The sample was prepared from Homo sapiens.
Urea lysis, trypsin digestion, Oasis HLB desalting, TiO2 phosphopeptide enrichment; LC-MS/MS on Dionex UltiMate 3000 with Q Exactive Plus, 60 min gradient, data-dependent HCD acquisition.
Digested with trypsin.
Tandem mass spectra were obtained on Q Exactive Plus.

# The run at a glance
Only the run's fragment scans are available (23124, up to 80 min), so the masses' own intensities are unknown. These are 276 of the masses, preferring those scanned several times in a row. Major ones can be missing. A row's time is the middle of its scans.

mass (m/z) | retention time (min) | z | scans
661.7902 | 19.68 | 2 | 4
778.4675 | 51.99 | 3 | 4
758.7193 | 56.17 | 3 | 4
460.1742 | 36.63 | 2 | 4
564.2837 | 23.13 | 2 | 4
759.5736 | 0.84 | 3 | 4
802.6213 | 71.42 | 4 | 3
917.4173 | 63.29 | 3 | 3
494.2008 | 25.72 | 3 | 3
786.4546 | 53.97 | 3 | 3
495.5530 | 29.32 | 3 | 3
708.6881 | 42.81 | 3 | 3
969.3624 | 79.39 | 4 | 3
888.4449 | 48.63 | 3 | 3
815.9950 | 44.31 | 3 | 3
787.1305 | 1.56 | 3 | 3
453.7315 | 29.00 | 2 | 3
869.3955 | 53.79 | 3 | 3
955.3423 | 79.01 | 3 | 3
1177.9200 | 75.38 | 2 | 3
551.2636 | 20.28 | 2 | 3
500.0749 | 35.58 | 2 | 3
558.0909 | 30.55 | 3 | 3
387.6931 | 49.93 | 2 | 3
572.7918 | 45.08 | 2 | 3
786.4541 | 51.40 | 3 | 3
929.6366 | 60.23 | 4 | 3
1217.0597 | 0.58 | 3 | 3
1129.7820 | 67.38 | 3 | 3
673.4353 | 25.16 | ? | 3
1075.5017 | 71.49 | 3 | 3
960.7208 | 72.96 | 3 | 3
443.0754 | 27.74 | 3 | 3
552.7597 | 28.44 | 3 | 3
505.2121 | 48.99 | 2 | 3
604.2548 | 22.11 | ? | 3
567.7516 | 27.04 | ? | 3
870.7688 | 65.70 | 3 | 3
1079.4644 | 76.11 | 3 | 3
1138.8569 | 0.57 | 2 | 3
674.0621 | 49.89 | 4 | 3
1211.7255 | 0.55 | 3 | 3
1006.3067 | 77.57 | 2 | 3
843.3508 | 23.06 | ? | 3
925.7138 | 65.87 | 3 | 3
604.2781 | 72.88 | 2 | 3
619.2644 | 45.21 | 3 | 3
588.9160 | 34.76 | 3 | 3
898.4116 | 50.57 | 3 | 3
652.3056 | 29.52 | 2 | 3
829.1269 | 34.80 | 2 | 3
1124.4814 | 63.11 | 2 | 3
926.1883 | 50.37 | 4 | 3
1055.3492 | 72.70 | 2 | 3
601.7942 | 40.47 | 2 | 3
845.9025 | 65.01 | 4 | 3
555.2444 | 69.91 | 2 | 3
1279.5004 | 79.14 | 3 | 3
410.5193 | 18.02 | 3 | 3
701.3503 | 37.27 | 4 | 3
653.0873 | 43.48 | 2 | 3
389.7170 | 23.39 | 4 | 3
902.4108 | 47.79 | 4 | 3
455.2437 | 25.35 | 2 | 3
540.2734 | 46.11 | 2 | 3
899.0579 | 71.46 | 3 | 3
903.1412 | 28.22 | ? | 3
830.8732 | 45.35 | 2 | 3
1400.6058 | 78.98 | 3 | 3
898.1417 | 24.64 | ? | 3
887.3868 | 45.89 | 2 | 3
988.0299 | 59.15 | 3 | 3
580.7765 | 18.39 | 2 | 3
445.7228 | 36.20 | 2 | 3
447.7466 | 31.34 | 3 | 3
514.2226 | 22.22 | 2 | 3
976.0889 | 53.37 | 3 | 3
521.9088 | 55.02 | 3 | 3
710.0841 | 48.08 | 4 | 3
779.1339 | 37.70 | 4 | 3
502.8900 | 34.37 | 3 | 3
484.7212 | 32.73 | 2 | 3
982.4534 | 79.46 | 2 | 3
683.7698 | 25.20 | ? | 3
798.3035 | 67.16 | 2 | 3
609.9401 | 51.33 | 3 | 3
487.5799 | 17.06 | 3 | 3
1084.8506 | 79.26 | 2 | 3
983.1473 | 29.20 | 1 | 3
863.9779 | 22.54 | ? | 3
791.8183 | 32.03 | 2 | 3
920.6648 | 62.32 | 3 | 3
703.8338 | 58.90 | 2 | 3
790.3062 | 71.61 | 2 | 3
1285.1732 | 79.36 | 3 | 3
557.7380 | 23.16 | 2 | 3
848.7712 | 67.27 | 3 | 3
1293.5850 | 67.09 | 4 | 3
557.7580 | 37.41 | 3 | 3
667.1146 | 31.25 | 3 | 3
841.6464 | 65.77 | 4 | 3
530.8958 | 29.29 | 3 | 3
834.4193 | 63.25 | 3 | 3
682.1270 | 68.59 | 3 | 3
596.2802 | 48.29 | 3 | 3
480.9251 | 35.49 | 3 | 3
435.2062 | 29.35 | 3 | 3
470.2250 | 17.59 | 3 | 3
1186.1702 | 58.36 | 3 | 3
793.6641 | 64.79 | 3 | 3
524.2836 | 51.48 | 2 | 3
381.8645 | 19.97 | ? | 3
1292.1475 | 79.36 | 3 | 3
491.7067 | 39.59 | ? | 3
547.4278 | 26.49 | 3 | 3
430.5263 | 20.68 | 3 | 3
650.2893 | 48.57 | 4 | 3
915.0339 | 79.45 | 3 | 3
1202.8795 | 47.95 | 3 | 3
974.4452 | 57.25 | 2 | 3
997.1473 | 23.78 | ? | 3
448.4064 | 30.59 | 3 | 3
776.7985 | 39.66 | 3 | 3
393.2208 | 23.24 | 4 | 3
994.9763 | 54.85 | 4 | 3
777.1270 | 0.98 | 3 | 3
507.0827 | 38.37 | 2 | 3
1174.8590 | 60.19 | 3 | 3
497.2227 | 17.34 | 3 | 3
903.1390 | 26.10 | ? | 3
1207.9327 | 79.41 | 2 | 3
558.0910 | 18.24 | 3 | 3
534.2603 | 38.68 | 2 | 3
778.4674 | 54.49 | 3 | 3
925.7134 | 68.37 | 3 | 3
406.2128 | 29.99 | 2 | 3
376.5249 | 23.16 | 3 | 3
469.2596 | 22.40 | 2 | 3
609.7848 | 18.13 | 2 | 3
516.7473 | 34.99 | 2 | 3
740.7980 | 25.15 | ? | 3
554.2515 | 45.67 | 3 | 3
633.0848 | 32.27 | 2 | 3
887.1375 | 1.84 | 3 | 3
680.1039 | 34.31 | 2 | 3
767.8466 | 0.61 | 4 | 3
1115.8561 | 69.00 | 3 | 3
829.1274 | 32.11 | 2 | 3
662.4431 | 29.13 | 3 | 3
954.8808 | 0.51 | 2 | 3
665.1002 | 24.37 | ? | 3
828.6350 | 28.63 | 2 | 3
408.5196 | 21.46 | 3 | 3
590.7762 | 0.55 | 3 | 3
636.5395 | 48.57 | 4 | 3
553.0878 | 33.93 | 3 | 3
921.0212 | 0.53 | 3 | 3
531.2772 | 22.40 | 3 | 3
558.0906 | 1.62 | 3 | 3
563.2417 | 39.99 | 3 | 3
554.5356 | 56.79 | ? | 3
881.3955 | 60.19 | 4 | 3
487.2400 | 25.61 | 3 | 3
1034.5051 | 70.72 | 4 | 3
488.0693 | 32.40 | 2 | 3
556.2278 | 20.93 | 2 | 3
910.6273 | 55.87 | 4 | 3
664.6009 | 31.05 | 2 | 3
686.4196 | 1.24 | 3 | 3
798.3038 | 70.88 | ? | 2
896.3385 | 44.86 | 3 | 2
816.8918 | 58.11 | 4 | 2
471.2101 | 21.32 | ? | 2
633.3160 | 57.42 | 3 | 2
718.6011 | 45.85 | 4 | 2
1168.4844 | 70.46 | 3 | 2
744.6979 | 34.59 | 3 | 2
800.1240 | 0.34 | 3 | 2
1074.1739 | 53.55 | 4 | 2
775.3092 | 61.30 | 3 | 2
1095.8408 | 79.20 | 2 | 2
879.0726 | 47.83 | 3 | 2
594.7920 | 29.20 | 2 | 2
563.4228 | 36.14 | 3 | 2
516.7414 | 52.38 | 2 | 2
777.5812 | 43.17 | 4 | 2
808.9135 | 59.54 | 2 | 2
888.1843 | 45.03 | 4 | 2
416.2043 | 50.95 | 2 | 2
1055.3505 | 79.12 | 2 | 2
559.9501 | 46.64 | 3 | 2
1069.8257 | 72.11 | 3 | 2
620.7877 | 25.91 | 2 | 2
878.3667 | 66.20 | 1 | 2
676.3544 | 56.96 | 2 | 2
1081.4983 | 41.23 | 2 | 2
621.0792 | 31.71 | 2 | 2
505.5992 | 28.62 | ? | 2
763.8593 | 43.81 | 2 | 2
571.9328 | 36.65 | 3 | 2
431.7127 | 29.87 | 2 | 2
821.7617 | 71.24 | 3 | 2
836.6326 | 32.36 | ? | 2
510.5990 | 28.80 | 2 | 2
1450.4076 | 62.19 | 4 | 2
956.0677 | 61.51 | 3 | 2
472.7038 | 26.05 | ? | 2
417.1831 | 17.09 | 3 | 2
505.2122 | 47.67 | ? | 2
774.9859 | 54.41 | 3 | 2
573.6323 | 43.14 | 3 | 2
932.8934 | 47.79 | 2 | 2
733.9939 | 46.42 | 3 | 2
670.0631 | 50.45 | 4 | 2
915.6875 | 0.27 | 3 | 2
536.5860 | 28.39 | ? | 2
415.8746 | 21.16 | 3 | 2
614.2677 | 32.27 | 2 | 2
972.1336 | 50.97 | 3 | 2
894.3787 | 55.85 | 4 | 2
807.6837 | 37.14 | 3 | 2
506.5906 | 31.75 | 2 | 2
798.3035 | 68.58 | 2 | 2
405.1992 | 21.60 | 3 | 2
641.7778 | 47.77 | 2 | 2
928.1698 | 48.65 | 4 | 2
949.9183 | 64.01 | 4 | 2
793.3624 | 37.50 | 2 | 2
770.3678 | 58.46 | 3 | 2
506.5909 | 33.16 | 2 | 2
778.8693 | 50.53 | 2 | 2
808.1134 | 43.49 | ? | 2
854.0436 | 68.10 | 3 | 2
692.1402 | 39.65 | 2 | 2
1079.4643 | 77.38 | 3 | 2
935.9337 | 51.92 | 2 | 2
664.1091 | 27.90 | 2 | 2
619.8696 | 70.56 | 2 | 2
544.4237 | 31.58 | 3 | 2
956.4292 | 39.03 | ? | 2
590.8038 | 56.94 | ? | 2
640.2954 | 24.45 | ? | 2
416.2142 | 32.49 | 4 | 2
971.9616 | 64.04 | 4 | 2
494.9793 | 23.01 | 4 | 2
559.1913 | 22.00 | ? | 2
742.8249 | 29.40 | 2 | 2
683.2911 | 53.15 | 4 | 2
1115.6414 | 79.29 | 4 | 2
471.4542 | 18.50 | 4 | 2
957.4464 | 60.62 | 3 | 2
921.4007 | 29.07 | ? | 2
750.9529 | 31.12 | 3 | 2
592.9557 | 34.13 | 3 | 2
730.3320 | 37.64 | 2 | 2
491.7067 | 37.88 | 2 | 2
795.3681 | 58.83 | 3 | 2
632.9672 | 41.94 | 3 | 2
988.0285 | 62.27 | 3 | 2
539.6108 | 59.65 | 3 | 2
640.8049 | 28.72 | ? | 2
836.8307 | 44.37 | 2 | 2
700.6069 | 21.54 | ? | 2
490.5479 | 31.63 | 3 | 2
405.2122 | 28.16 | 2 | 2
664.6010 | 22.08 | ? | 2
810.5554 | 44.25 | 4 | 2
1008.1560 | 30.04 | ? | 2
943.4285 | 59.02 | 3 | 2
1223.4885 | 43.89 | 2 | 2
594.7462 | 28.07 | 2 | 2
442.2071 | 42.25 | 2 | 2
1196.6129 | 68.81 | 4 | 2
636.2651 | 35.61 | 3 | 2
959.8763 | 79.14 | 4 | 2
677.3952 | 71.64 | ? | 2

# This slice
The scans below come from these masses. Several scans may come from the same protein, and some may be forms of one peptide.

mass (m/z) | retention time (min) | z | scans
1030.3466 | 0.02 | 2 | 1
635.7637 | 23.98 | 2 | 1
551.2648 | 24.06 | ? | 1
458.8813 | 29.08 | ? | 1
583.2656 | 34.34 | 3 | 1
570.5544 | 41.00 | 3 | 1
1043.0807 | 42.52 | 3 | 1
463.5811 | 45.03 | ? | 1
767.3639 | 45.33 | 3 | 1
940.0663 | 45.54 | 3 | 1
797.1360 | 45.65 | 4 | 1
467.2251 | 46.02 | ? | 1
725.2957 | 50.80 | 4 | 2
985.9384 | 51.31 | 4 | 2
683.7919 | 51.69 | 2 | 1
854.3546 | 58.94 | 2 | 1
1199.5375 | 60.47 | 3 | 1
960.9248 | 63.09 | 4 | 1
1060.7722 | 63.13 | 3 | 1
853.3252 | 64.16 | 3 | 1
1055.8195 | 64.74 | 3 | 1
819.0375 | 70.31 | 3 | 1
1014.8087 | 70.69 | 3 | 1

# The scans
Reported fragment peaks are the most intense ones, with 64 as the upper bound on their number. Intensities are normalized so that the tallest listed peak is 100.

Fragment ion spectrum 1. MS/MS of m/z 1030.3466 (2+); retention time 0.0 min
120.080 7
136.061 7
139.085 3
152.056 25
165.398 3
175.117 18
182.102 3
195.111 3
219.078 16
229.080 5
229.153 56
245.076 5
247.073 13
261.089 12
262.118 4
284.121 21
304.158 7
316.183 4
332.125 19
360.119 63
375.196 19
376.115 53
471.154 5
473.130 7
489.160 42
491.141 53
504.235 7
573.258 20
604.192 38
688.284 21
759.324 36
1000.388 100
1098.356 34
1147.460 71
Best hit: [+42.0106]-ADMEDLFGS[+79.9663]DADS[+79.9663]EAER [99%]
From: RNA polymerase-associated protein LEO1 (LEO1, Q8WVC0)
Fragment matches:
* 175.117 = y_1
* 304.158 = y_2
* 375.196 = y_3
* 504.235 = y_4
* 229.080 = b_2
* 360.119 = b_3
* 489.160 = b_4
* 604.192 = b_5
* 573.258 = y_5-H3PO4
* 688.284 = y_6-H3PO4
* 759.324 = y_7-H3PO4
* 1098.356 = y_10-H3PO4
* 471.154 = b_4-H2O
* 332.125 = a_3
* 219.078 = internal DM-CO
* 245.076 = internal ED
* 247.073 = internal DM
* 261.089 = internal ME
* 376.115 = internal DME
* 491.141 = internal DMED
* 120.080 = immonium F

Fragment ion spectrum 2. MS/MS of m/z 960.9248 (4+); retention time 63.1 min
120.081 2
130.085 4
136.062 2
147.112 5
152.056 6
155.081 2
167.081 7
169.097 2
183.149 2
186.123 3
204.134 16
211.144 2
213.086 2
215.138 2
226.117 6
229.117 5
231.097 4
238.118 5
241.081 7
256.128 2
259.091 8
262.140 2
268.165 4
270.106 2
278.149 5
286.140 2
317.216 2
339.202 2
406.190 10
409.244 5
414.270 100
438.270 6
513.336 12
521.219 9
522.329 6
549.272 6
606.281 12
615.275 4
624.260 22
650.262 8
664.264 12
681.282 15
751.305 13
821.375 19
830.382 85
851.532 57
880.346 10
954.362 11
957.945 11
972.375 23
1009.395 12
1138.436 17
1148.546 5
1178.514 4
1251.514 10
Best hit: EGES[+79.9663]PAAGPPPQELVEEEPSAPPTLLEEETEDGSDK [90%]
From: Proline-, glutamic acid- and leucine-rich protein 1 (PELP1, Q8IZL8)
Fragment matches:
* 147.112 = y_1
* 262.140 = y_2
* 406.190 = y_4
* 521.219 = y_5
* 650.262 = y_6
* 751.305 = y_7
* 880.346 = y_8
* 1009.395 = y_9
* 1138.436 = y_10
* 1251.514 = y_11
* 830.382 = y_15++
* 957.945 = y_18++
* 130.085 = y_1-NH3
* 821.375 = y_15-H2O++
* 624.260 = b_7-H3PO4
* 681.282 = b_8-H3PO4
* 155.081 = internal GP
* 169.097 = internal PA
* 213.086 = internal ET-H2O
* 215.138 = internal TL
* 226.117 = internal PQ
* 229.117 = internal VE
* 231.097 = internal ET
* 238.118 = internal PSA-H2O
* 241.081 = internal EE-H2O
* 256.128 = internal PSA
* 259.091 = internal EE
* 409.244 = internal PPTL
* 522.329 = internal PPTLL

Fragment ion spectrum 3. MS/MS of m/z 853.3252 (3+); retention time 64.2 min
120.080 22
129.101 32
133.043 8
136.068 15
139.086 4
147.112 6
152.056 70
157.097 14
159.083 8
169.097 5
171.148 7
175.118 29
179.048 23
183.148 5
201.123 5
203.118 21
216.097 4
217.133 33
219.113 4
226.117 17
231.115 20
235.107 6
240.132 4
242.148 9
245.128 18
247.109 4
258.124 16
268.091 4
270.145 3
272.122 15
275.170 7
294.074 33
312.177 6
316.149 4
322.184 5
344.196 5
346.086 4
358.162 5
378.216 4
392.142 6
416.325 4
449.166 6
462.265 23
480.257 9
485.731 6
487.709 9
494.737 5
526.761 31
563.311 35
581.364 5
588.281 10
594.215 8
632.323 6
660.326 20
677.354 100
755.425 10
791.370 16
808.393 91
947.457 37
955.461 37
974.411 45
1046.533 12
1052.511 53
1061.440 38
Best hit: GVDFES[+79.9663]SEDDDDDPFMNTSSLR [55%]; alternatively GVDFESS[+79.9663]EDDDDDPFMNTSSLR [35%]
Too few site-determining ions to place the modification firmly.
From: Double-strand break repair protein MRE11 (MRE11, P49959)
Fragment matches (top candidate):
* 175.118 = y_1
* 462.265 = y_4
* 563.311 = y_5
* 677.354 = y_6
* 808.393 = y_7
* 955.461 = y_8
* 1052.511 = y_9
* 526.761 = y_9++
* 157.097 = b_2
* 272.122 = b_3
* 660.326 = y_6-NH3
* 791.370 = y_7-NH3
* 139.086 = b_2-H2O
* 129.101 = a_2
* 201.123 = internal SL
* 216.097 = internal NT
* 217.133 = internal PF-CO
* 245.128 = internal PF
* 346.086 = internal DDD
* 392.142 = internal DFE
* 120.080 = immonium F

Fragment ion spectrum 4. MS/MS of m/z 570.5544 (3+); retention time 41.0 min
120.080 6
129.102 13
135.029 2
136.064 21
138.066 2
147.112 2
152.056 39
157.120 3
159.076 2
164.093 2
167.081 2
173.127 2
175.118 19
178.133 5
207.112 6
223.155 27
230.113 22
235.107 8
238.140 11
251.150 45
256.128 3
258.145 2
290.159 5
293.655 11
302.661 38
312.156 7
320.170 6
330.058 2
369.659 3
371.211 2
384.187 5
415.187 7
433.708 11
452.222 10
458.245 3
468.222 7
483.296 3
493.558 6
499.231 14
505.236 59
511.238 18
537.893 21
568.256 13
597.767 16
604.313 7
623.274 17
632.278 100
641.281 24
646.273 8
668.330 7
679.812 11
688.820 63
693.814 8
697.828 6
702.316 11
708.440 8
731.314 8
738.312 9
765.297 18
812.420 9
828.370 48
Best hit: HLS[+79.9663]MQS[+79.9663]FDESGRR [99%]
From: Ninein (NIN, Q8N4C6)
Fragment matches:
* 175.118 = y_1
* 238.140 = y_4++
* 604.313 = y_5
* 302.661 = y_5++
* 433.708 = y_7++
* 251.150 = b_2
* 371.211 = y_3-NH3
* 458.245 = y_4-NH3
* 293.655 = y_5-H2O++
* 702.316 = y_6-NH3
* 468.222 = y_8-H3PO4++
* 597.767 = y_10-H3PO4++
* 320.170 = b_3-H3PO4
* 223.155 = a_2
* 537.893 = precursor-H3PO4+++
* 120.080 = immonium F

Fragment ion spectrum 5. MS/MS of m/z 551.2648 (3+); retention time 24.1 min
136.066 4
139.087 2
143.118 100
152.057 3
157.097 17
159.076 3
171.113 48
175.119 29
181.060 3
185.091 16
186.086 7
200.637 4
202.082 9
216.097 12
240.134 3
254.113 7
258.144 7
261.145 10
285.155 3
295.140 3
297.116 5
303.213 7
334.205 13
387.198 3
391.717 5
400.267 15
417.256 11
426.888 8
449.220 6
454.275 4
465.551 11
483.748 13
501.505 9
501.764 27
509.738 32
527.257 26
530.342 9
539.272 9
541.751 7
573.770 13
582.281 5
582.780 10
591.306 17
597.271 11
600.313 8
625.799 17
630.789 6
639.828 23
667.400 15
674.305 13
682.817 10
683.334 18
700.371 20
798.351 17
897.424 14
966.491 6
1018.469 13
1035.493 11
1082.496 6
Best hit: VASPSQGQVGSSS[+79.9663]PKR [65%]; alternatively VASPSQGQVGSS[+79.9663]SPKR [15%]; alternatively VASPSQGQVGS[+79.9663]SSPKR [15%]
Too few site-determining ions to place the modification firmly.
From: Plakophilin-4 (PKP4, Q99569)
Fragment matches (top candidate):
* 175.119 = y_1
* 303.213 = y_2
* 400.267 = y_3
* 200.637 = y_3++
* 798.351 = y_7
* 897.424 = y_8
* 1082.496 = y_10
* 541.751 = y_10++
* 465.551 = y_13+++
* 171.113 = b_2
* 258.144 = b_3
* 700.371 = y_7-H3PO4
* 597.271 = y_11-NH3++
* 600.313 = y_12-H3PO4++
* 240.134 = b_3-H2O
* 143.118 = a_2
* 285.155 = internal GQV

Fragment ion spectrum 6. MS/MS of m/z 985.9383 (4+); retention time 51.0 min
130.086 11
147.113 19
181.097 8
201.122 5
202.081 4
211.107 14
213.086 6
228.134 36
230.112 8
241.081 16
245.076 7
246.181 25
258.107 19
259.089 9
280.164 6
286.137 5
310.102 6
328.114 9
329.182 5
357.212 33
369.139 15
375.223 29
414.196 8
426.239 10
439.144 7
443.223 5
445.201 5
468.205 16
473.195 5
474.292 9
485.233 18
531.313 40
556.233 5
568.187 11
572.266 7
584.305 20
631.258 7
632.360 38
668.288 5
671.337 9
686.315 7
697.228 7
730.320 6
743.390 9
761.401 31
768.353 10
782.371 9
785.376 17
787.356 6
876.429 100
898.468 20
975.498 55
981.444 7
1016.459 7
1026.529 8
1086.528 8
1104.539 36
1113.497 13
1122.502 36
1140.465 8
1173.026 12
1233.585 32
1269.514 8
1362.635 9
Best hit: VQGEAVSNIQENTQTPTVQEES[+79.9663]EEEEVDETGVEVK [45%]; alternatively VQGEAVSNIQENTQTPT[+79.9663]VQEESEEEEVDETGVEVK [35%]; alternatively VQGEAVSNIQENTQT[+79.9663]PTVQEESEEEEVDETGVEVK [15%]
Too few site-determining ions to place the modification firmly.
From: Nascent polypeptide-associated complex subunit alpha (NACA, Q13765)
Fragment matches (top candidate):
* 147.113 = y_1
* 246.181 = y_2
* 375.223 = y_3
* 474.292 = y_4
* 531.313 = y_5
* 632.360 = y_6
* 761.401 = y_7
* 876.429 = y_8
* 975.498 = y_9
* 1104.539 = y_10
* 1233.585 = y_11
* 1362.635 = y_12
* 228.134 = b_2
* 414.196 = b_4
* 485.233 = b_5
* 584.305 = b_6
* 671.337 = b_7
* 785.376 = b_8
* 898.468 = b_9
* 1026.529 = b_10
* 130.086 = y_1-NH3
* 357.212 = y_3-H2O
* 743.390 = y_7-H2O
* 1086.528 = y_10-H2O
* 1122.502 = y_20-H3PO4++
* 1173.026 = y_21-H3PO4++
* 211.107 = b_2-NH3
* 468.205 = b_5-NH3
* 768.353 = b_8-NH3
* 201.122 = internal TV
* 202.081 = internal SN
* 230.112 = internal TQ
* 245.076 = internal DE
* 258.107 = internal QE
* 286.137 = internal GVE
* 329.182 = internal TVQ
* 443.223 = internal SNIQ
* 445.201 = internal NTQT
* 473.195 = internal QENT

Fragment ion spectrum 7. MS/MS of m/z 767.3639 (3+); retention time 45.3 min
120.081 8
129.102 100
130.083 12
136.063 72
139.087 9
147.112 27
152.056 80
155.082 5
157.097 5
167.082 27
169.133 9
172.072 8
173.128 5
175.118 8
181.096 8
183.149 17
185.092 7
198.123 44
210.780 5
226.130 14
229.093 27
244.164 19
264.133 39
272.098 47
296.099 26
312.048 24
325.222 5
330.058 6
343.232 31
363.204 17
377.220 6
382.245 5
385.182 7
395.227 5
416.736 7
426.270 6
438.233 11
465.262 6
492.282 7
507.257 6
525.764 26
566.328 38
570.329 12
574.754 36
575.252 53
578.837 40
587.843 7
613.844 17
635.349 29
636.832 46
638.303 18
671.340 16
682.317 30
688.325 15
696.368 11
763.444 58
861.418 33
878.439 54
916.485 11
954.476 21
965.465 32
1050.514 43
Best hit: KS[+79.9663]PSGPVKS[+79.9663]PPLSPVGTT[+79.9663]PVK [90%]; alternatively KS[+79.9663]PSGPVKS[+79.9663]PPLSPVGT[+79.9663]TPVK [5%]
Too few site-determining ions to place the modification firmly.
From: Ashwin (C2orf49, Q9BVC5)
Fragment matches (top candidate):
* 147.112 = y_1
* 343.232 = y_3
* 682.317 = y_6
* 878.439 = y_8
* 965.465 = y_9
* 636.832 = y_12++
* 954.476 = y_18++
* 296.099 = b_2
* 861.418 = b_8
* 129.102 = y_1-H2O
* 325.222 = y_3-H2O
* 426.270 = y_4-H3PO4
* 587.843 = y_12-H3PO4++
* 671.340 = y_13-H3PO4++
* 198.123 = b_2-H3PO4
* 635.349 = b_7-H3PO4
* 763.444 = b_8-H3PO4
* 382.245 = internal GPVK
* 395.227 = internal PPLS
* 438.233 = internal PSGPV
* 492.282 = internal PPLSP
* 566.328 = internal PSGPVK

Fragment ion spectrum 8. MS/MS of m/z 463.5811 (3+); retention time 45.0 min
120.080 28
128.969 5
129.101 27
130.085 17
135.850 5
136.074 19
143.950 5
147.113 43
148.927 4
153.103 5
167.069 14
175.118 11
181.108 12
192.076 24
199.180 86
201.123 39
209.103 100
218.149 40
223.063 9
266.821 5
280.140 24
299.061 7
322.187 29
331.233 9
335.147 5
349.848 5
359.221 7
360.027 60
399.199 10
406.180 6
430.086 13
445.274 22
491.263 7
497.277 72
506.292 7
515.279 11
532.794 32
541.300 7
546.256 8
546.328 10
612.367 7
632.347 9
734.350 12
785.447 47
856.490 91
Best hit: LIAHAGS[+79.9663]LTNLAK [95%]
From: Nucleolar protein 56 (NOP56, O00567)
Fragment matches:
* 147.113 = y_1
* 218.149 = y_2
* 331.233 = y_3
* 445.274 = y_4
* 546.328 = y_5
* 546.256 = y_10++
* 129.101 = y_1-H2O
* 130.085 = y_1-NH3
* 201.123 = y_2-NH3
* 785.447 = y_8-H3PO4
* 856.490 = y_9-H3PO4
* 497.277 = y_10-H3PO4++
* 532.794 = y_11-H3PO4++
* 632.347 = b_7-H3PO4
* 199.180 = a_2
* 181.108 = internal AH-CO
* 209.103 = internal AH
* 280.140 = internal AHA
* 322.187 = internal IAH

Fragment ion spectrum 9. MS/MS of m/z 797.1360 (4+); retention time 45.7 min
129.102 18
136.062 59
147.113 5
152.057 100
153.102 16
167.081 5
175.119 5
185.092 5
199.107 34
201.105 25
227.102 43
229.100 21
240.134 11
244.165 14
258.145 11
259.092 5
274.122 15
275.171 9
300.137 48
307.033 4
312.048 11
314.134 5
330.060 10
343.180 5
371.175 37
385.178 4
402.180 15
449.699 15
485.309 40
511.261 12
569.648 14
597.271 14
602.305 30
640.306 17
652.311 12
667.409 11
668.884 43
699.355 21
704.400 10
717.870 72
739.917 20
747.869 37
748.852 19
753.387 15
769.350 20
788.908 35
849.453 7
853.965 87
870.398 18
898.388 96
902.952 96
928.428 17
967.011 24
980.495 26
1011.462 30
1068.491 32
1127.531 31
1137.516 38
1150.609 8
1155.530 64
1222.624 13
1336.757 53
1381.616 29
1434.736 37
Best hit: ARGPEEEEIGSPEPMAAPASASQKLS[+79.9663]PLQK [85%]; alternatively ARGPEEEEIGSPEPMAAPAS[+79.9663]ASQKLSPLQK [10%]
Too few site-determining ions to place the modification firmly.
From: Kinesin-like protein KIF22 (KIF22, Q14807)
Fragment matches (top candidate):
* 147.113 = y_1
* 275.171 = y_2
* 485.309 = y_4
* 652.311 = y_5
* 1434.736 = y_13
* 717.870 = y_13++
* 753.387 = y_14++
* 788.908 = y_15++
* 902.952 = y_17++
* 602.305 = y_17+++
* 511.261 = b_5
* 640.306 = b_6
* 769.350 = b_7
* 385.178 = b_7++
* 898.388 = b_8
* 449.699 = b_8++
* 1011.462 = b_9
* 1068.491 = b_10
* 1155.530 = b_11
* 1381.616 = b_13
* 129.102 = y_1-H2O
* 258.145 = y_2-NH3
* 667.409 = y_6-H3PO4
* 1336.757 = y_13-H3PO4
* 668.884 = y_13-H3PO4++
* 704.400 = y_14-H3PO4++
* 739.917 = y_15-H3PO4++
* 853.965 = y_17-H3PO4++
* 967.011 = y_19-H3PO4++
* 1137.516 = b_11-H2O
* 870.398 = a_8
* 1127.531 = a_11
* 167.081 = internal SP-H2O
* 185.092 = internal SP
* 199.107 = internal PE-CO
* 201.105 = internal PM-CO
* 227.102 = internal PE
* 229.100 = internal PM
* 240.134 = internal AAP
* 259.092 = internal EE
* 274.122 = internal MAA
* 300.137 = internal PMA
* 314.134 = internal SPE
* 371.175 = internal PMAA
* 597.271 = internal PEPMAA

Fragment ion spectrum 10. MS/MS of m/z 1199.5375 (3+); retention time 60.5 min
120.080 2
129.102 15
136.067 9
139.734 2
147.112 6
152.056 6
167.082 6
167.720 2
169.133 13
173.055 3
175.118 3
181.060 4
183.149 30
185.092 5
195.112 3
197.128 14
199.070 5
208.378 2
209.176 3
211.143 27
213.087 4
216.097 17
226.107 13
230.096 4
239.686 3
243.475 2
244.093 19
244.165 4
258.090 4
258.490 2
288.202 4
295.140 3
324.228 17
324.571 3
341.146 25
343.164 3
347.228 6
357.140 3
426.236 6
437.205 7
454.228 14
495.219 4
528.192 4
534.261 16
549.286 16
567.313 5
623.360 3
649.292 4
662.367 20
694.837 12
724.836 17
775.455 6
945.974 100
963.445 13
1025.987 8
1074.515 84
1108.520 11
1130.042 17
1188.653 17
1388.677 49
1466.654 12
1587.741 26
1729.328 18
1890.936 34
Best hit: NEPIIIS[+79.9663]DDDEQPC[+57.0215]PGSDTSSAHYIILSDSLK [90%]
From: E3 ubiquitin-protein ligase SHPRH (SHPRH, Q149N8)
Fragment matches:
* 147.112 = y_1
* 347.228 = y_3
* 549.286 = y_5
* 662.367 = y_6
* 775.455 = y_7
* 1188.653 = y_10
* 1890.936 = y_18
* 945.974 = y_18++
* 1025.987 = y_19++
* 1074.515 = y_20++
* 244.093 = b_2
* 341.146 = b_3
* 454.228 = b_4
* 567.313 = b_5
* 129.102 = y_1-H2O
* 1466.654 = y_27-H3PO4++
* 437.205 = b_4-NH3
* 216.097 = a_2
* 426.236 = a_4
* 183.149 = internal PI-CO
* 211.143 = internal PI
* 230.096 = internal PC[+57.0215]-CO
* 258.090 = internal PC[+57.0215]
* 324.228 = internal PII
* 357.140 = internal PGSD

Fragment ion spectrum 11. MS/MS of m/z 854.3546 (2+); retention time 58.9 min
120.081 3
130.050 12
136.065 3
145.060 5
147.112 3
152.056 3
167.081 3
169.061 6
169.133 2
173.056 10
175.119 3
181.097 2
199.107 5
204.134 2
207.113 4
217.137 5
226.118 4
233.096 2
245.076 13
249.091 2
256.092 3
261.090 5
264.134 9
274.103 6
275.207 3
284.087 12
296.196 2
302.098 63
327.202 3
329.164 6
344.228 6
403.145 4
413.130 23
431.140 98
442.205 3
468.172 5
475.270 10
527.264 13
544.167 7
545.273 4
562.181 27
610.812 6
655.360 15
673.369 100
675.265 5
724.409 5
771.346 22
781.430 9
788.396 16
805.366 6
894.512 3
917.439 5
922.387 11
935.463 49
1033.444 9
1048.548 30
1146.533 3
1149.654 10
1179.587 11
Best hit: [+42.0106]-SGDEMIFDPTMS[+79.9663]KK [99%]
From: Eukaryotic translation initiation factor 2 subunit 2 (EIF2S2, P20042)
Fragment matches:
* 147.112 = y_1
* 275.207 = y_2
* 442.205 = y_3
* 771.346 = y_6
* 1033.444 = y_8
* 1146.533 = y_9
* 130.050 = b_1
* 302.098 = b_3
* 431.140 = b_4
* 562.181 = b_5
* 675.265 = b_6
* 344.228 = y_3-H3PO4
* 475.270 = y_4-H3PO4
* 673.369 = y_6-H3PO4
* 788.396 = y_7-H3PO4
* 935.463 = y_8-H3PO4
* 1048.548 = y_9-H3PO4
* 1179.587 = y_10-H3PO4
* 169.061 = b_2-H2O
* 284.087 = b_3-H2O
* 413.130 = b_4-H2O
* 544.167 = b_5-H2O
* 274.103 = a_3
* 403.145 = a_4
* 805.366 = precursor-H3PO4++
* 145.060 = internal GD-CO
* 173.056 = internal GD
* 181.097 = internal PT-H2O
* 199.107 = internal PT
* 233.096 = internal TM
* 245.076 = internal DE
* 261.090 = internal EM
* 120.081 = immonium F

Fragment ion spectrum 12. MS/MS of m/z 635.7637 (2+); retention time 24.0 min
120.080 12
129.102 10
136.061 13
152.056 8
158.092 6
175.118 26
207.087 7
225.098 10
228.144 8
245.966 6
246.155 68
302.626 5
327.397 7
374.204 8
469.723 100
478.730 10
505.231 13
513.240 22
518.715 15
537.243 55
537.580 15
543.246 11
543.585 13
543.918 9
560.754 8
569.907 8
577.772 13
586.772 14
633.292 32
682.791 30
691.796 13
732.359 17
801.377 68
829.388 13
Best hit: FSHS[+79.9663]VQNSER [99%]
From: Late secretory pathway protein AVL9 homolog (AVL9, Q8NBF6)
Fragment matches:
* 175.118 = y_1
* 505.231 = y_4
* 633.292 = y_5
* 732.359 = y_6
* 518.715 = y_8++
* 158.092 = y_1-NH3
* 801.377 = y_7-H3PO4
* 469.723 = y_8-H3PO4++
* 513.240 = y_9-H3PO4++
* 586.772 = precursor-H3PO4++
* 207.087 = internal SH-H2O
* 225.098 = internal SH
* 120.080 = immonium F

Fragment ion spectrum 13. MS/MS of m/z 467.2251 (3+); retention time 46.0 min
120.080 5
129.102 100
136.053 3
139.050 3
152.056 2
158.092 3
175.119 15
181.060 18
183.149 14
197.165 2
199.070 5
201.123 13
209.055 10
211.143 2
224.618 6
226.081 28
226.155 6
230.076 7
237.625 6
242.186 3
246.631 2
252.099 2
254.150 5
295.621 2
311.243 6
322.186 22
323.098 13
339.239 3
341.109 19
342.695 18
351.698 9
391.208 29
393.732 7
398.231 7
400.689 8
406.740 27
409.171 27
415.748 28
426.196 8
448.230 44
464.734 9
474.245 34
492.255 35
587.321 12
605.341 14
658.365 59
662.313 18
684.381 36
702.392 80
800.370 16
Best hit: ENDIKPLTS[+79.9663]FR [95%]
From: Delta(14)-sterol reductase LBR (LBR, Q14739)
Fragment matches:
* 175.119 = y_1
* 322.186 = y_2
* 295.621 = y_4++
* 800.370 = y_6
* 400.689 = y_6++
* 464.734 = y_7++
* 158.092 = y_1-NH3
* 391.208 = y_3-H3PO4
* 492.255 = y_4-H3PO4
* 246.631 = y_4-H3PO4++
* 605.341 = y_5-H3PO4
* 702.392 = y_6-H3PO4
* 351.698 = y_6-H3PO4++
* 415.748 = y_7-H3PO4++
* 226.081 = b_2-H2O
* 341.109 = b_3-H2O
* 339.239 = internal IKP
* 120.080 = immonium F

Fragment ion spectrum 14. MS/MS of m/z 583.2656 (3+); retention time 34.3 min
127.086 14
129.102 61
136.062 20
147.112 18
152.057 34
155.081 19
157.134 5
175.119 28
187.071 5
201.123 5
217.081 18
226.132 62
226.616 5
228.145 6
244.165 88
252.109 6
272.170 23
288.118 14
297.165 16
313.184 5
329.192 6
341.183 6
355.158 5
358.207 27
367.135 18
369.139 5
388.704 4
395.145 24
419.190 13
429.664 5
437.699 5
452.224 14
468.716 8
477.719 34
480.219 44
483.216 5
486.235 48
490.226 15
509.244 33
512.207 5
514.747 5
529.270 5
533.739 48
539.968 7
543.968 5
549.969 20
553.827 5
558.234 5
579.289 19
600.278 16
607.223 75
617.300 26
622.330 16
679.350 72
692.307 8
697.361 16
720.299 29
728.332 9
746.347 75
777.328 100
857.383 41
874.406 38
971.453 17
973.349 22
Best hit: ARS[+79.9663]PDLGPQEQMNPK [99%]
From: Zinc finger and SCAN domain-containing protein 29 (ZSCAN29, Q8IWY8)
Fragment matches:
* 147.112 = y_1
* 244.165 = y_2
* 358.207 = y_3
* 617.300 = y_5
* 746.347 = y_6
* 874.406 = y_7
* 971.453 = y_8
* 486.235 = y_8++
* 514.747 = y_9++
* 228.145 = b_2
* 395.145 = b_3
* 607.223 = b_5
* 720.299 = b_6
* 777.328 = b_7
* 437.699 = b_8++
* 129.102 = y_1-H2O
* 341.183 = y_3-NH3
* 600.278 = y_5-NH3
* 728.332 = y_6-H2O
* 857.383 = y_7-NH3
* 477.719 = y_8-NH3++
* 297.165 = b_3-H3PO4
* 509.244 = b_5-H3PO4
* 622.330 = b_6-H3PO4
* 679.350 = b_7-H3PO4
* 388.704 = b_8-H3PO4++
* 692.307 = a_6
* 127.086 = internal GP-CO
* 155.081 = internal GP
* 355.158 = internal PQE
* 483.216 = internal PQEQ

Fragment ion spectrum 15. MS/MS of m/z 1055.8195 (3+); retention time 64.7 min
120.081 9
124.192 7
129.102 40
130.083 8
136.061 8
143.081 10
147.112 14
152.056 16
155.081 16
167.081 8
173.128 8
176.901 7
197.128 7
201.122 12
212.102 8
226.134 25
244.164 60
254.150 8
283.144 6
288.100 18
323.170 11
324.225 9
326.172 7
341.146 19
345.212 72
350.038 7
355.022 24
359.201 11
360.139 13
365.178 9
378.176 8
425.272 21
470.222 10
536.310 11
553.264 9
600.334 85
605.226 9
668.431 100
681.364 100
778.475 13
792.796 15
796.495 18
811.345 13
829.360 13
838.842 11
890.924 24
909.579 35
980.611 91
Best hit: S[+79.9663]MSYSS[+79.9663]QKAQPGVSETEEVALQPLLTPK [10%]; alternatively SMS[+79.9663]YSS[+79.9663]QKAQPGVSETEEVALQPLLTPK [10%]; alternatively S[+79.9663]MSYS[+79.9663]SQKAQPGVSETEEVALQPLLTPK [10%]; alternatively S[+79.9663]MSYSSQKAQPGVS[+79.9663]ETEEVALQPLLTPK [5%]
Too few site-determining ions to place the modification firmly.
From: Palmitoyltransferase ZDHHC5 (ZDHHC5, Q9C0B5), if the peptide is right
Fragment matches (top candidate):
* 147.112 = y_1
* 244.164 = y_2
* 345.212 = y_3
* 668.431 = y_6
* 796.495 = y_7
* 909.579 = y_8
* 980.611 = y_9
* 129.102 = y_1-H2O
* 778.475 = y_7-H2O
* 288.100 = b_3-H3PO4
* 254.150 = internal PGV
* 324.225 = internal PLL
* 360.139 = internal ETE
* 425.272 = internal PLLT
* 470.222 = internal PGVSE

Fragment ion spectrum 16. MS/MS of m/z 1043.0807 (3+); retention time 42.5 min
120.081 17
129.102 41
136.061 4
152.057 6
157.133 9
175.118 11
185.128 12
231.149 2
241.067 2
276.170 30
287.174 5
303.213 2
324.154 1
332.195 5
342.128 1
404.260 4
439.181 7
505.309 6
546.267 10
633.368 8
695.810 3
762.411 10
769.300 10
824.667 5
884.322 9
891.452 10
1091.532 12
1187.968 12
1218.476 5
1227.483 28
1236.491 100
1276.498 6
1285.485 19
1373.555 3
Best hit: ALFKPPEDS[+79.9663]QDDESDS[+79.9663]DAEEEQTTKR [50%]; alternatively ALFKPPEDSQDDES[+79.9663]DS[+79.9663]DAEEEQTTKR [45%]
Too few site-determining ions to place the modification firmly.
From: THO complex subunit 5 (THOC5, Q13769)
Fragment matches (top candidate):
* 175.118 = y_1
* 303.213 = y_2
* 404.260 = y_3
* 505.309 = y_4
* 633.368 = y_5
* 762.411 = y_6
* 891.452 = y_7
* 1091.532 = y_9
* 546.267 = y_9++
* 1373.555 = y_11
* 185.128 = b_2
* 332.195 = b_3
* 695.810 = y_12-H3PO4++
* 1285.485 = y_22-H3PO4++
* 157.133 = a_2
* 324.154 = internal PPE
* 342.128 = internal PED
* 439.181 = internal PPED
* 120.081 = immonium F

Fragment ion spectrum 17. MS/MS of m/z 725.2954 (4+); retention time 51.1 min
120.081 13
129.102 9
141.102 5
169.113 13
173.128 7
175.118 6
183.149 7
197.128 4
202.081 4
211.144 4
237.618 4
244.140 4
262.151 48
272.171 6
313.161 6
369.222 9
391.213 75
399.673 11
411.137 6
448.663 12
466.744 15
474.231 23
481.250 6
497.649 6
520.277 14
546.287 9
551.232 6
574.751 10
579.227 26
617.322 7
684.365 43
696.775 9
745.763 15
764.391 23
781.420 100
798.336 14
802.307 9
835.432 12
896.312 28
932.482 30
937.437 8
Best hit: SRS[+79.9663]RS[+79.9663]PT[+79.9663]PPSS[+79.9663]AGLGSNSAPPIPDSR [20%]; alternatively SRS[+79.9663]RS[+79.9663]PT[+79.9663]PPS[+79.9663]SAGLGSNSAPPIPDSR [15%]; alternatively S[+79.9663]RS[+79.9663]RS[+79.9663]PT[+79.9663]PPSSAGLGSNSAPPIPDSR [10%]; alternatively SRS[+79.9663]RS[+79.9663]PTPPS[+79.9663]S[+79.9663]AGLGSNSAPPIPDSR [10%]
Too few site-determining ions to place the modification firmly.
From: Calcium homeostasis endoplasmic reticulum protein (CHERP, Q8IWX8), if the peptide is right
Fragment matches (top candidate):
* 175.118 = y_1
* 262.151 = y_2
* 474.231 = y_4
* 237.618 = y_4++
* 684.365 = y_6
* 781.420 = y_7
* 391.213 = y_7++
* 244.140 = b_2
* 411.137 = b_3
* 764.391 = y_7-NH3
* 835.432 = y_8-NH3
* 313.161 = b_3-H3PO4
* 497.649 = b_7-H2O++
* 745.763 = b_13-H3PO4++
* 802.307 = b_14-H3PO4++
* 183.149 = internal PI-CO
* 202.081 = internal SN
* 211.144 = internal PI
* 520.277 = internal PPIPD

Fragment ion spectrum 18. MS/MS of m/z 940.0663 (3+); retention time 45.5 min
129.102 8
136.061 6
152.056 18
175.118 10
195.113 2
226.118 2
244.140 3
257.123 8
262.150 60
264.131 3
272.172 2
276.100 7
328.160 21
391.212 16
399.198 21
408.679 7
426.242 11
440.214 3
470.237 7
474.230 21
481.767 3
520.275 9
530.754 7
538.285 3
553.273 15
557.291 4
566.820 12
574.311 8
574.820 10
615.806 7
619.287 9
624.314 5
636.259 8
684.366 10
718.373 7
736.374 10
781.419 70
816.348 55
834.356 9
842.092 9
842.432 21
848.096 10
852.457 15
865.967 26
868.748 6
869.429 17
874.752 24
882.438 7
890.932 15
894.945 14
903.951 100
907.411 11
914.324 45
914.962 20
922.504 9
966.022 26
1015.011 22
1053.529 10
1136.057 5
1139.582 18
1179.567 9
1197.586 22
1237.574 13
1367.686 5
Best hit: S[+79.9663]RSRS[+79.9663]PT[+79.9663]PPSSAGLGSNSAPPIPDSR [40%]; alternatively S[+79.9663]RSRS[+79.9663]PTPPSS[+79.9663]AGLGSNSAPPIPDSR [10%]; alternatively S[+79.9663]RSRS[+79.9663]PTPPS[+79.9663]SAGLGSNSAPPIPDSR [10%]; alternatively SRS[+79.9663]RS[+79.9663]PT[+79.9663]PPSSAGLGSNSAPPIPDSR [10%]
Too few site-determining ions to place the modification firmly.
From: Calcium homeostasis endoplasmic reticulum protein (CHERP, Q8IWX8), if the peptide is right
Fragment matches (top candidate):
* 175.118 = y_1
* 262.150 = y_2
* 474.230 = y_4
* 684.366 = y_6
* 781.419 = y_7
* 391.212 = y_7++
* 852.457 = y_8
* 1053.529 = y_10
* 1197.586 = y_12
* 1367.686 = y_14
* 903.951 = y_19++
* 244.140 = y_2-H2O
* 1179.567 = y_12-H2O
* 894.945 = y_19-H2O++
* 636.259 = b_5-H3PO4
* 914.324 = b_7-H3PO4
* 834.356 = b_16-H3PO4++
* 907.411 = precursor-H3PO4+++
* 195.113 = internal PP
* 440.214 = internal PPSSA
* 520.275 = internal PPIPD

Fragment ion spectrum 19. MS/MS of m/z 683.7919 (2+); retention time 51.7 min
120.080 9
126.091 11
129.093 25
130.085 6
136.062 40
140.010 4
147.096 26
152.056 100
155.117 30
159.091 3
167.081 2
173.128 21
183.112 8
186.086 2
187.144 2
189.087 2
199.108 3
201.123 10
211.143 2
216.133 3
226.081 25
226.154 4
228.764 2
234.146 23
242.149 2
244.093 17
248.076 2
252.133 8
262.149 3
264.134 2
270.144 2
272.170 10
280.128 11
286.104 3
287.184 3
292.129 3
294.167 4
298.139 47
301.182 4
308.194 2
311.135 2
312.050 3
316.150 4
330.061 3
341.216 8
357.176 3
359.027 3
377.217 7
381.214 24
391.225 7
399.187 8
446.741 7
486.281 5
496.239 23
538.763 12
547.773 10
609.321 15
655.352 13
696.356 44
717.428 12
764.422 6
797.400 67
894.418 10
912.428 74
Best hit: SSS[+79.9663]LDTSLDFSK [70%]; alternatively SS[+79.9663]SLDTSLDFSK [20%]; alternatively S[+79.9663]SSLDTSLDFSK [5%]
Too few site-determining ions to place the modification firmly.
From: UV radiation resistance-associated gene protein (UVRAG, Q9P2Y5)
Fragment matches (top candidate):
* 234.146 = y_2
* 381.214 = y_3
* 496.239 = y_4
* 609.321 = y_5
* 696.356 = y_6
* 797.400 = y_7
* 912.428 = y_8
* 130.085 = y_1-NH3
* 216.133 = y_2-H2O
* 894.418 = y_8-H2O
* 547.773 = y_10-H3PO4++
* 244.093 = b_3-H3PO4
* 357.176 = b_4-H3PO4
* 298.139 = internal SLD-H2O
* 316.150 = internal SLD
* 120.080 = immonium F

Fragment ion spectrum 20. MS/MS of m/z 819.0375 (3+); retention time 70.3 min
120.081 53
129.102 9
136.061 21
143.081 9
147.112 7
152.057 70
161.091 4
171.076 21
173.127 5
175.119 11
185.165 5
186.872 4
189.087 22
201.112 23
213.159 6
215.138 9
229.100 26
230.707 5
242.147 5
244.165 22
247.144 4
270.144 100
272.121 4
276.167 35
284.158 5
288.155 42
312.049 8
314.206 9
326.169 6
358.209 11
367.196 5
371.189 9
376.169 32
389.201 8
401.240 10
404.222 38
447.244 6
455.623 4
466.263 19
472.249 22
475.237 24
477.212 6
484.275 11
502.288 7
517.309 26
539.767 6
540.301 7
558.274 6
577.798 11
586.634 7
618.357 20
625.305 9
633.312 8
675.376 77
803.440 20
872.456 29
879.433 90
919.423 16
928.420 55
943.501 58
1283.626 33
Best hit: STVLTPMFVET[+79.9663]QAS[+79.9663]QGTLQTR [98%]
From: DNA-dependent protein kinase catalytic subunit (PRKDC, P78527)
Fragment matches:
* 175.119 = y_1
* 276.167 = y_2
* 404.222 = y_3
* 517.309 = y_4
* 618.357 = y_5
* 675.376 = y_6
* 803.440 = y_7
* 189.087 = b_2
* 288.155 = b_3
* 401.240 = b_4
* 502.288 = b_5
* 872.456 = y_8-H3PO4
* 477.212 = y_8-NH3++
* 943.501 = y_9-H3PO4
* 472.249 = y_9-H3PO4++
* 928.420 = y_16-H3PO4++
* 171.076 = b_2-H2O
* 270.144 = b_3-H2O
* 484.275 = b_5-H2O
* 161.091 = a_2
* 185.165 = internal VL-CO
* 213.159 = internal VL
* 215.138 = internal LT
* 229.100 = internal PM
* 247.144 = internal FV
* 314.206 = internal TVL
* 376.169 = internal PMF
* 475.237 = internal PMFV
* 120.081 = immonium F

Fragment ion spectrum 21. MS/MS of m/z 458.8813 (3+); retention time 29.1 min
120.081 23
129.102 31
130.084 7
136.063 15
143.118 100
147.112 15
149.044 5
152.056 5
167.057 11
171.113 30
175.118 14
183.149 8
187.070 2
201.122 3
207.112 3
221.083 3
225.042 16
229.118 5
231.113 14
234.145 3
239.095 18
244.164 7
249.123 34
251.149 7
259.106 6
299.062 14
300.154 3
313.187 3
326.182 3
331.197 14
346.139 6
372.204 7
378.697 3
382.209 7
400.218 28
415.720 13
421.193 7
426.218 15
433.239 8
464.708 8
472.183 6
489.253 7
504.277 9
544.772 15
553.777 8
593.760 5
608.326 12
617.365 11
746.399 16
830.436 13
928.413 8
Best hit: AVEFSS[+79.9663]GAKSPSK [55%]; alternatively AVEFSSGAKS[+79.9663]PSK [40%]
Too few site-determining ions to place the modification firmly.
From: Adenomatous polyposis coli protein (APC, P25054)
Fragment matches (top candidate):
* 147.112 = y_1
* 234.145 = y_2
* 331.197 = y_3
* 617.365 = y_6
* 421.193 = y_8++
* 928.413 = y_9
* 464.708 = y_9++
* 171.113 = b_2
* 300.154 = b_3
* 129.102 = y_1-H2O
* 130.084 = y_1-NH3
* 313.187 = y_3-H2O
* 400.218 = y_4-H2O
* 372.204 = y_8-H3PO4++
* 830.436 = y_9-H3PO4
* 415.720 = y_9-H3PO4++
* 489.253 = y_10-H3PO4++
* 553.777 = y_11-H3PO4++
* 593.760 = y_11-H2O++
* 143.118 = a_2
* 426.218 = precursor-H3PO4+++
* 201.122 = internal VE-CO
* 229.118 = internal VE
* 120.081 = immonium F

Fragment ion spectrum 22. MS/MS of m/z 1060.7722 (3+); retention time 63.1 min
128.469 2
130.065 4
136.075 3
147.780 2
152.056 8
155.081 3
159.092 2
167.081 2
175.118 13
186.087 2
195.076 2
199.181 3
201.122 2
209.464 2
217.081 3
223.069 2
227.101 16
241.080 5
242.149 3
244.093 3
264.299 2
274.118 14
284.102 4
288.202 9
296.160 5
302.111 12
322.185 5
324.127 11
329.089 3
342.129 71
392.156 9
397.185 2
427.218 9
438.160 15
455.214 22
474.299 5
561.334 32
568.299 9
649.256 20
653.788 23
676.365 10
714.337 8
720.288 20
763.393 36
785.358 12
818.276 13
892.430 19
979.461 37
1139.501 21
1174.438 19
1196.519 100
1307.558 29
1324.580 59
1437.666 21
Best hit: [-17.0265]-QEQS[+79.9663]PNANNDQPEDLIQGC[+57.0215]SESDSSVLR [99%]
From: Nucleosome-remodeling factor subunit BPTF (BPTF, Q12830)
Fragment matches:
* 175.118 = y_1
* 288.202 = y_2
* 474.299 = y_4
* 561.334 = y_5
* 676.365 = y_6
* 763.393 = y_7
* 892.430 = y_8
* 979.461 = y_9
* 1139.501 = y_10
* 1196.519 = y_11
* 1324.580 = y_12
* 1437.666 = y_13
* 241.080 = b_2
* 818.276 = b_7
* 1307.558 = y_12-NH3
* 653.788 = y_12-H2O++
* 223.069 = b_2-H2O
* 438.160 = b_4-H3PO4
* 649.256 = b_6-H3PO4
* 720.288 = b_7-H3PO4
* 186.087 = internal NA
* 217.081 = internal SE
* 227.101 = internal PE
* 242.149 = internal IQ
* 244.093 = internal DQ
* 342.129 = internal PED
* 397.185 = internal PNAN
* 455.214 = internal PEDL
* 568.299 = internal PEDLI

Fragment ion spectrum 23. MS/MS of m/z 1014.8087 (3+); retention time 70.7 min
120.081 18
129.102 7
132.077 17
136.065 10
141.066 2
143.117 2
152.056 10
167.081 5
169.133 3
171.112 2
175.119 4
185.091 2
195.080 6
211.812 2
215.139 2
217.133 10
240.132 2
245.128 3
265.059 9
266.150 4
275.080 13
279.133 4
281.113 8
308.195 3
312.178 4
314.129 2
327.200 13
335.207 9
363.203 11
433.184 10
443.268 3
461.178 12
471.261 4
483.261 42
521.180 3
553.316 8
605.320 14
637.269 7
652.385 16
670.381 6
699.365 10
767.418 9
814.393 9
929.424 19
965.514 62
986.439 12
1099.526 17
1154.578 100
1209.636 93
Best hit: unknown

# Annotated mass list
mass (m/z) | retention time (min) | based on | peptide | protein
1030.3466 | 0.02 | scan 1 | [+42.0106]-ADMEDLFGS[+79.9663]DADS[+79.9663]EAER | LEO1
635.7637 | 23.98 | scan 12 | FSHS[+79.9663]VQNSER | AVL9
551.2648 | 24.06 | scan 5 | VASPSQGQVGSSS[+79.9663]PKR (site uncertain) | PKP4
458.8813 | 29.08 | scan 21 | AVEFSS[+79.9663]GAKSPSK (site uncertain) | APC
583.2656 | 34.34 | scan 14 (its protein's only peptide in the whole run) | ARS[+79.9663]PDLGPQEQMNPK | ZSCAN29 (rests on one peptide)
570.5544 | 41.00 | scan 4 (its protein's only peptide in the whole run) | HLS[+79.9663]MQS[+79.9663]FDESGRR | NIN (rests on one peptide)
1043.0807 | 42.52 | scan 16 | ALFKPPEDS[+79.9663]QDDESDS[+79.9663]DAEEEQTTKR (site uncertain) | THOC5
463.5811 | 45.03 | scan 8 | LIAHAGS[+79.9663]LTNLAK | NOP56
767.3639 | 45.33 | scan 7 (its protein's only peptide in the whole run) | KS[+79.9663]PSGPVKS[+79.9663]PPLSPVGTT[+79.9663]PVK (site uncertain) | C2orf49 (rests on one peptide)
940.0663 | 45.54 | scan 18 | S[+79.9663]RSRS[+79.9663]PT[+79.9663]PPSSAGLGSNSAPPIPDSR (only a guess) | CHERP, if the peptide is right
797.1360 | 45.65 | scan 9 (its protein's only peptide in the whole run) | ARGPEEEEIGSPEPMAAPASASQKLS[+79.9663]PLQK (site uncertain) | KIF22 (rests on one peptide)
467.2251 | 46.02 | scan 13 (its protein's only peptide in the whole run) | ENDIKPLTS[+79.9663]FR | LBR (rests on one peptide)
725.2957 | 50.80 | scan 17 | SRS[+79.9663]RS[+79.9663]PT[+79.9663]PPSS[+79.9663]AGLGSNSAPPIPDSR (only a guess) | CHERP, if the peptide is right
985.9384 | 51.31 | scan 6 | VQGEAVSNIQENTQTPTVQEES[+79.9663]EEEEVDETGVEVK (site uncertain) | NACA
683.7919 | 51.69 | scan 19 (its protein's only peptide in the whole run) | SSS[+79.9663]LDTSLDFSK (site uncertain) | UVRAG (rests on one peptide)
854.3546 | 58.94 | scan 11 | [+42.0106]-SGDEMIFDPTMS[+79.9663]KK | EIF2S2
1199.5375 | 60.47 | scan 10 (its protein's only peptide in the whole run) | NEPIIIS[+79.9663]DDDEQPC[+57.0215]PGSDTSSAHYIILSDSLK | SHPRH (rests on one peptide)
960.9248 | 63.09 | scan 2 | EGES[+79.9663]PAAGPPPQELVEEEPSAPPTLLEEETEDGSDK | PELP1
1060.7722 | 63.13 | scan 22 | [-17.0265]-QEQS[+79.9663]PNANNDQPEDLIQGC[+57.0215]SESDSSVLR | BPTF
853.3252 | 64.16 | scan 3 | GVDFES[+79.9663]SEDDDDDPFMNTSSLR (site uncertain) | MRE11
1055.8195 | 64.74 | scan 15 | S[+79.9663]MSYSS[+79.9663]QKAQPGVSETEEVALQPLLTPK (only a guess) | ZDHHC5, if the peptide is right
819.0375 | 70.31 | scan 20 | STVLTPMFVET[+79.9663]QAS[+79.9663]QGTLQTR | PRKDC
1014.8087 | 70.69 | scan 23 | not assigned | -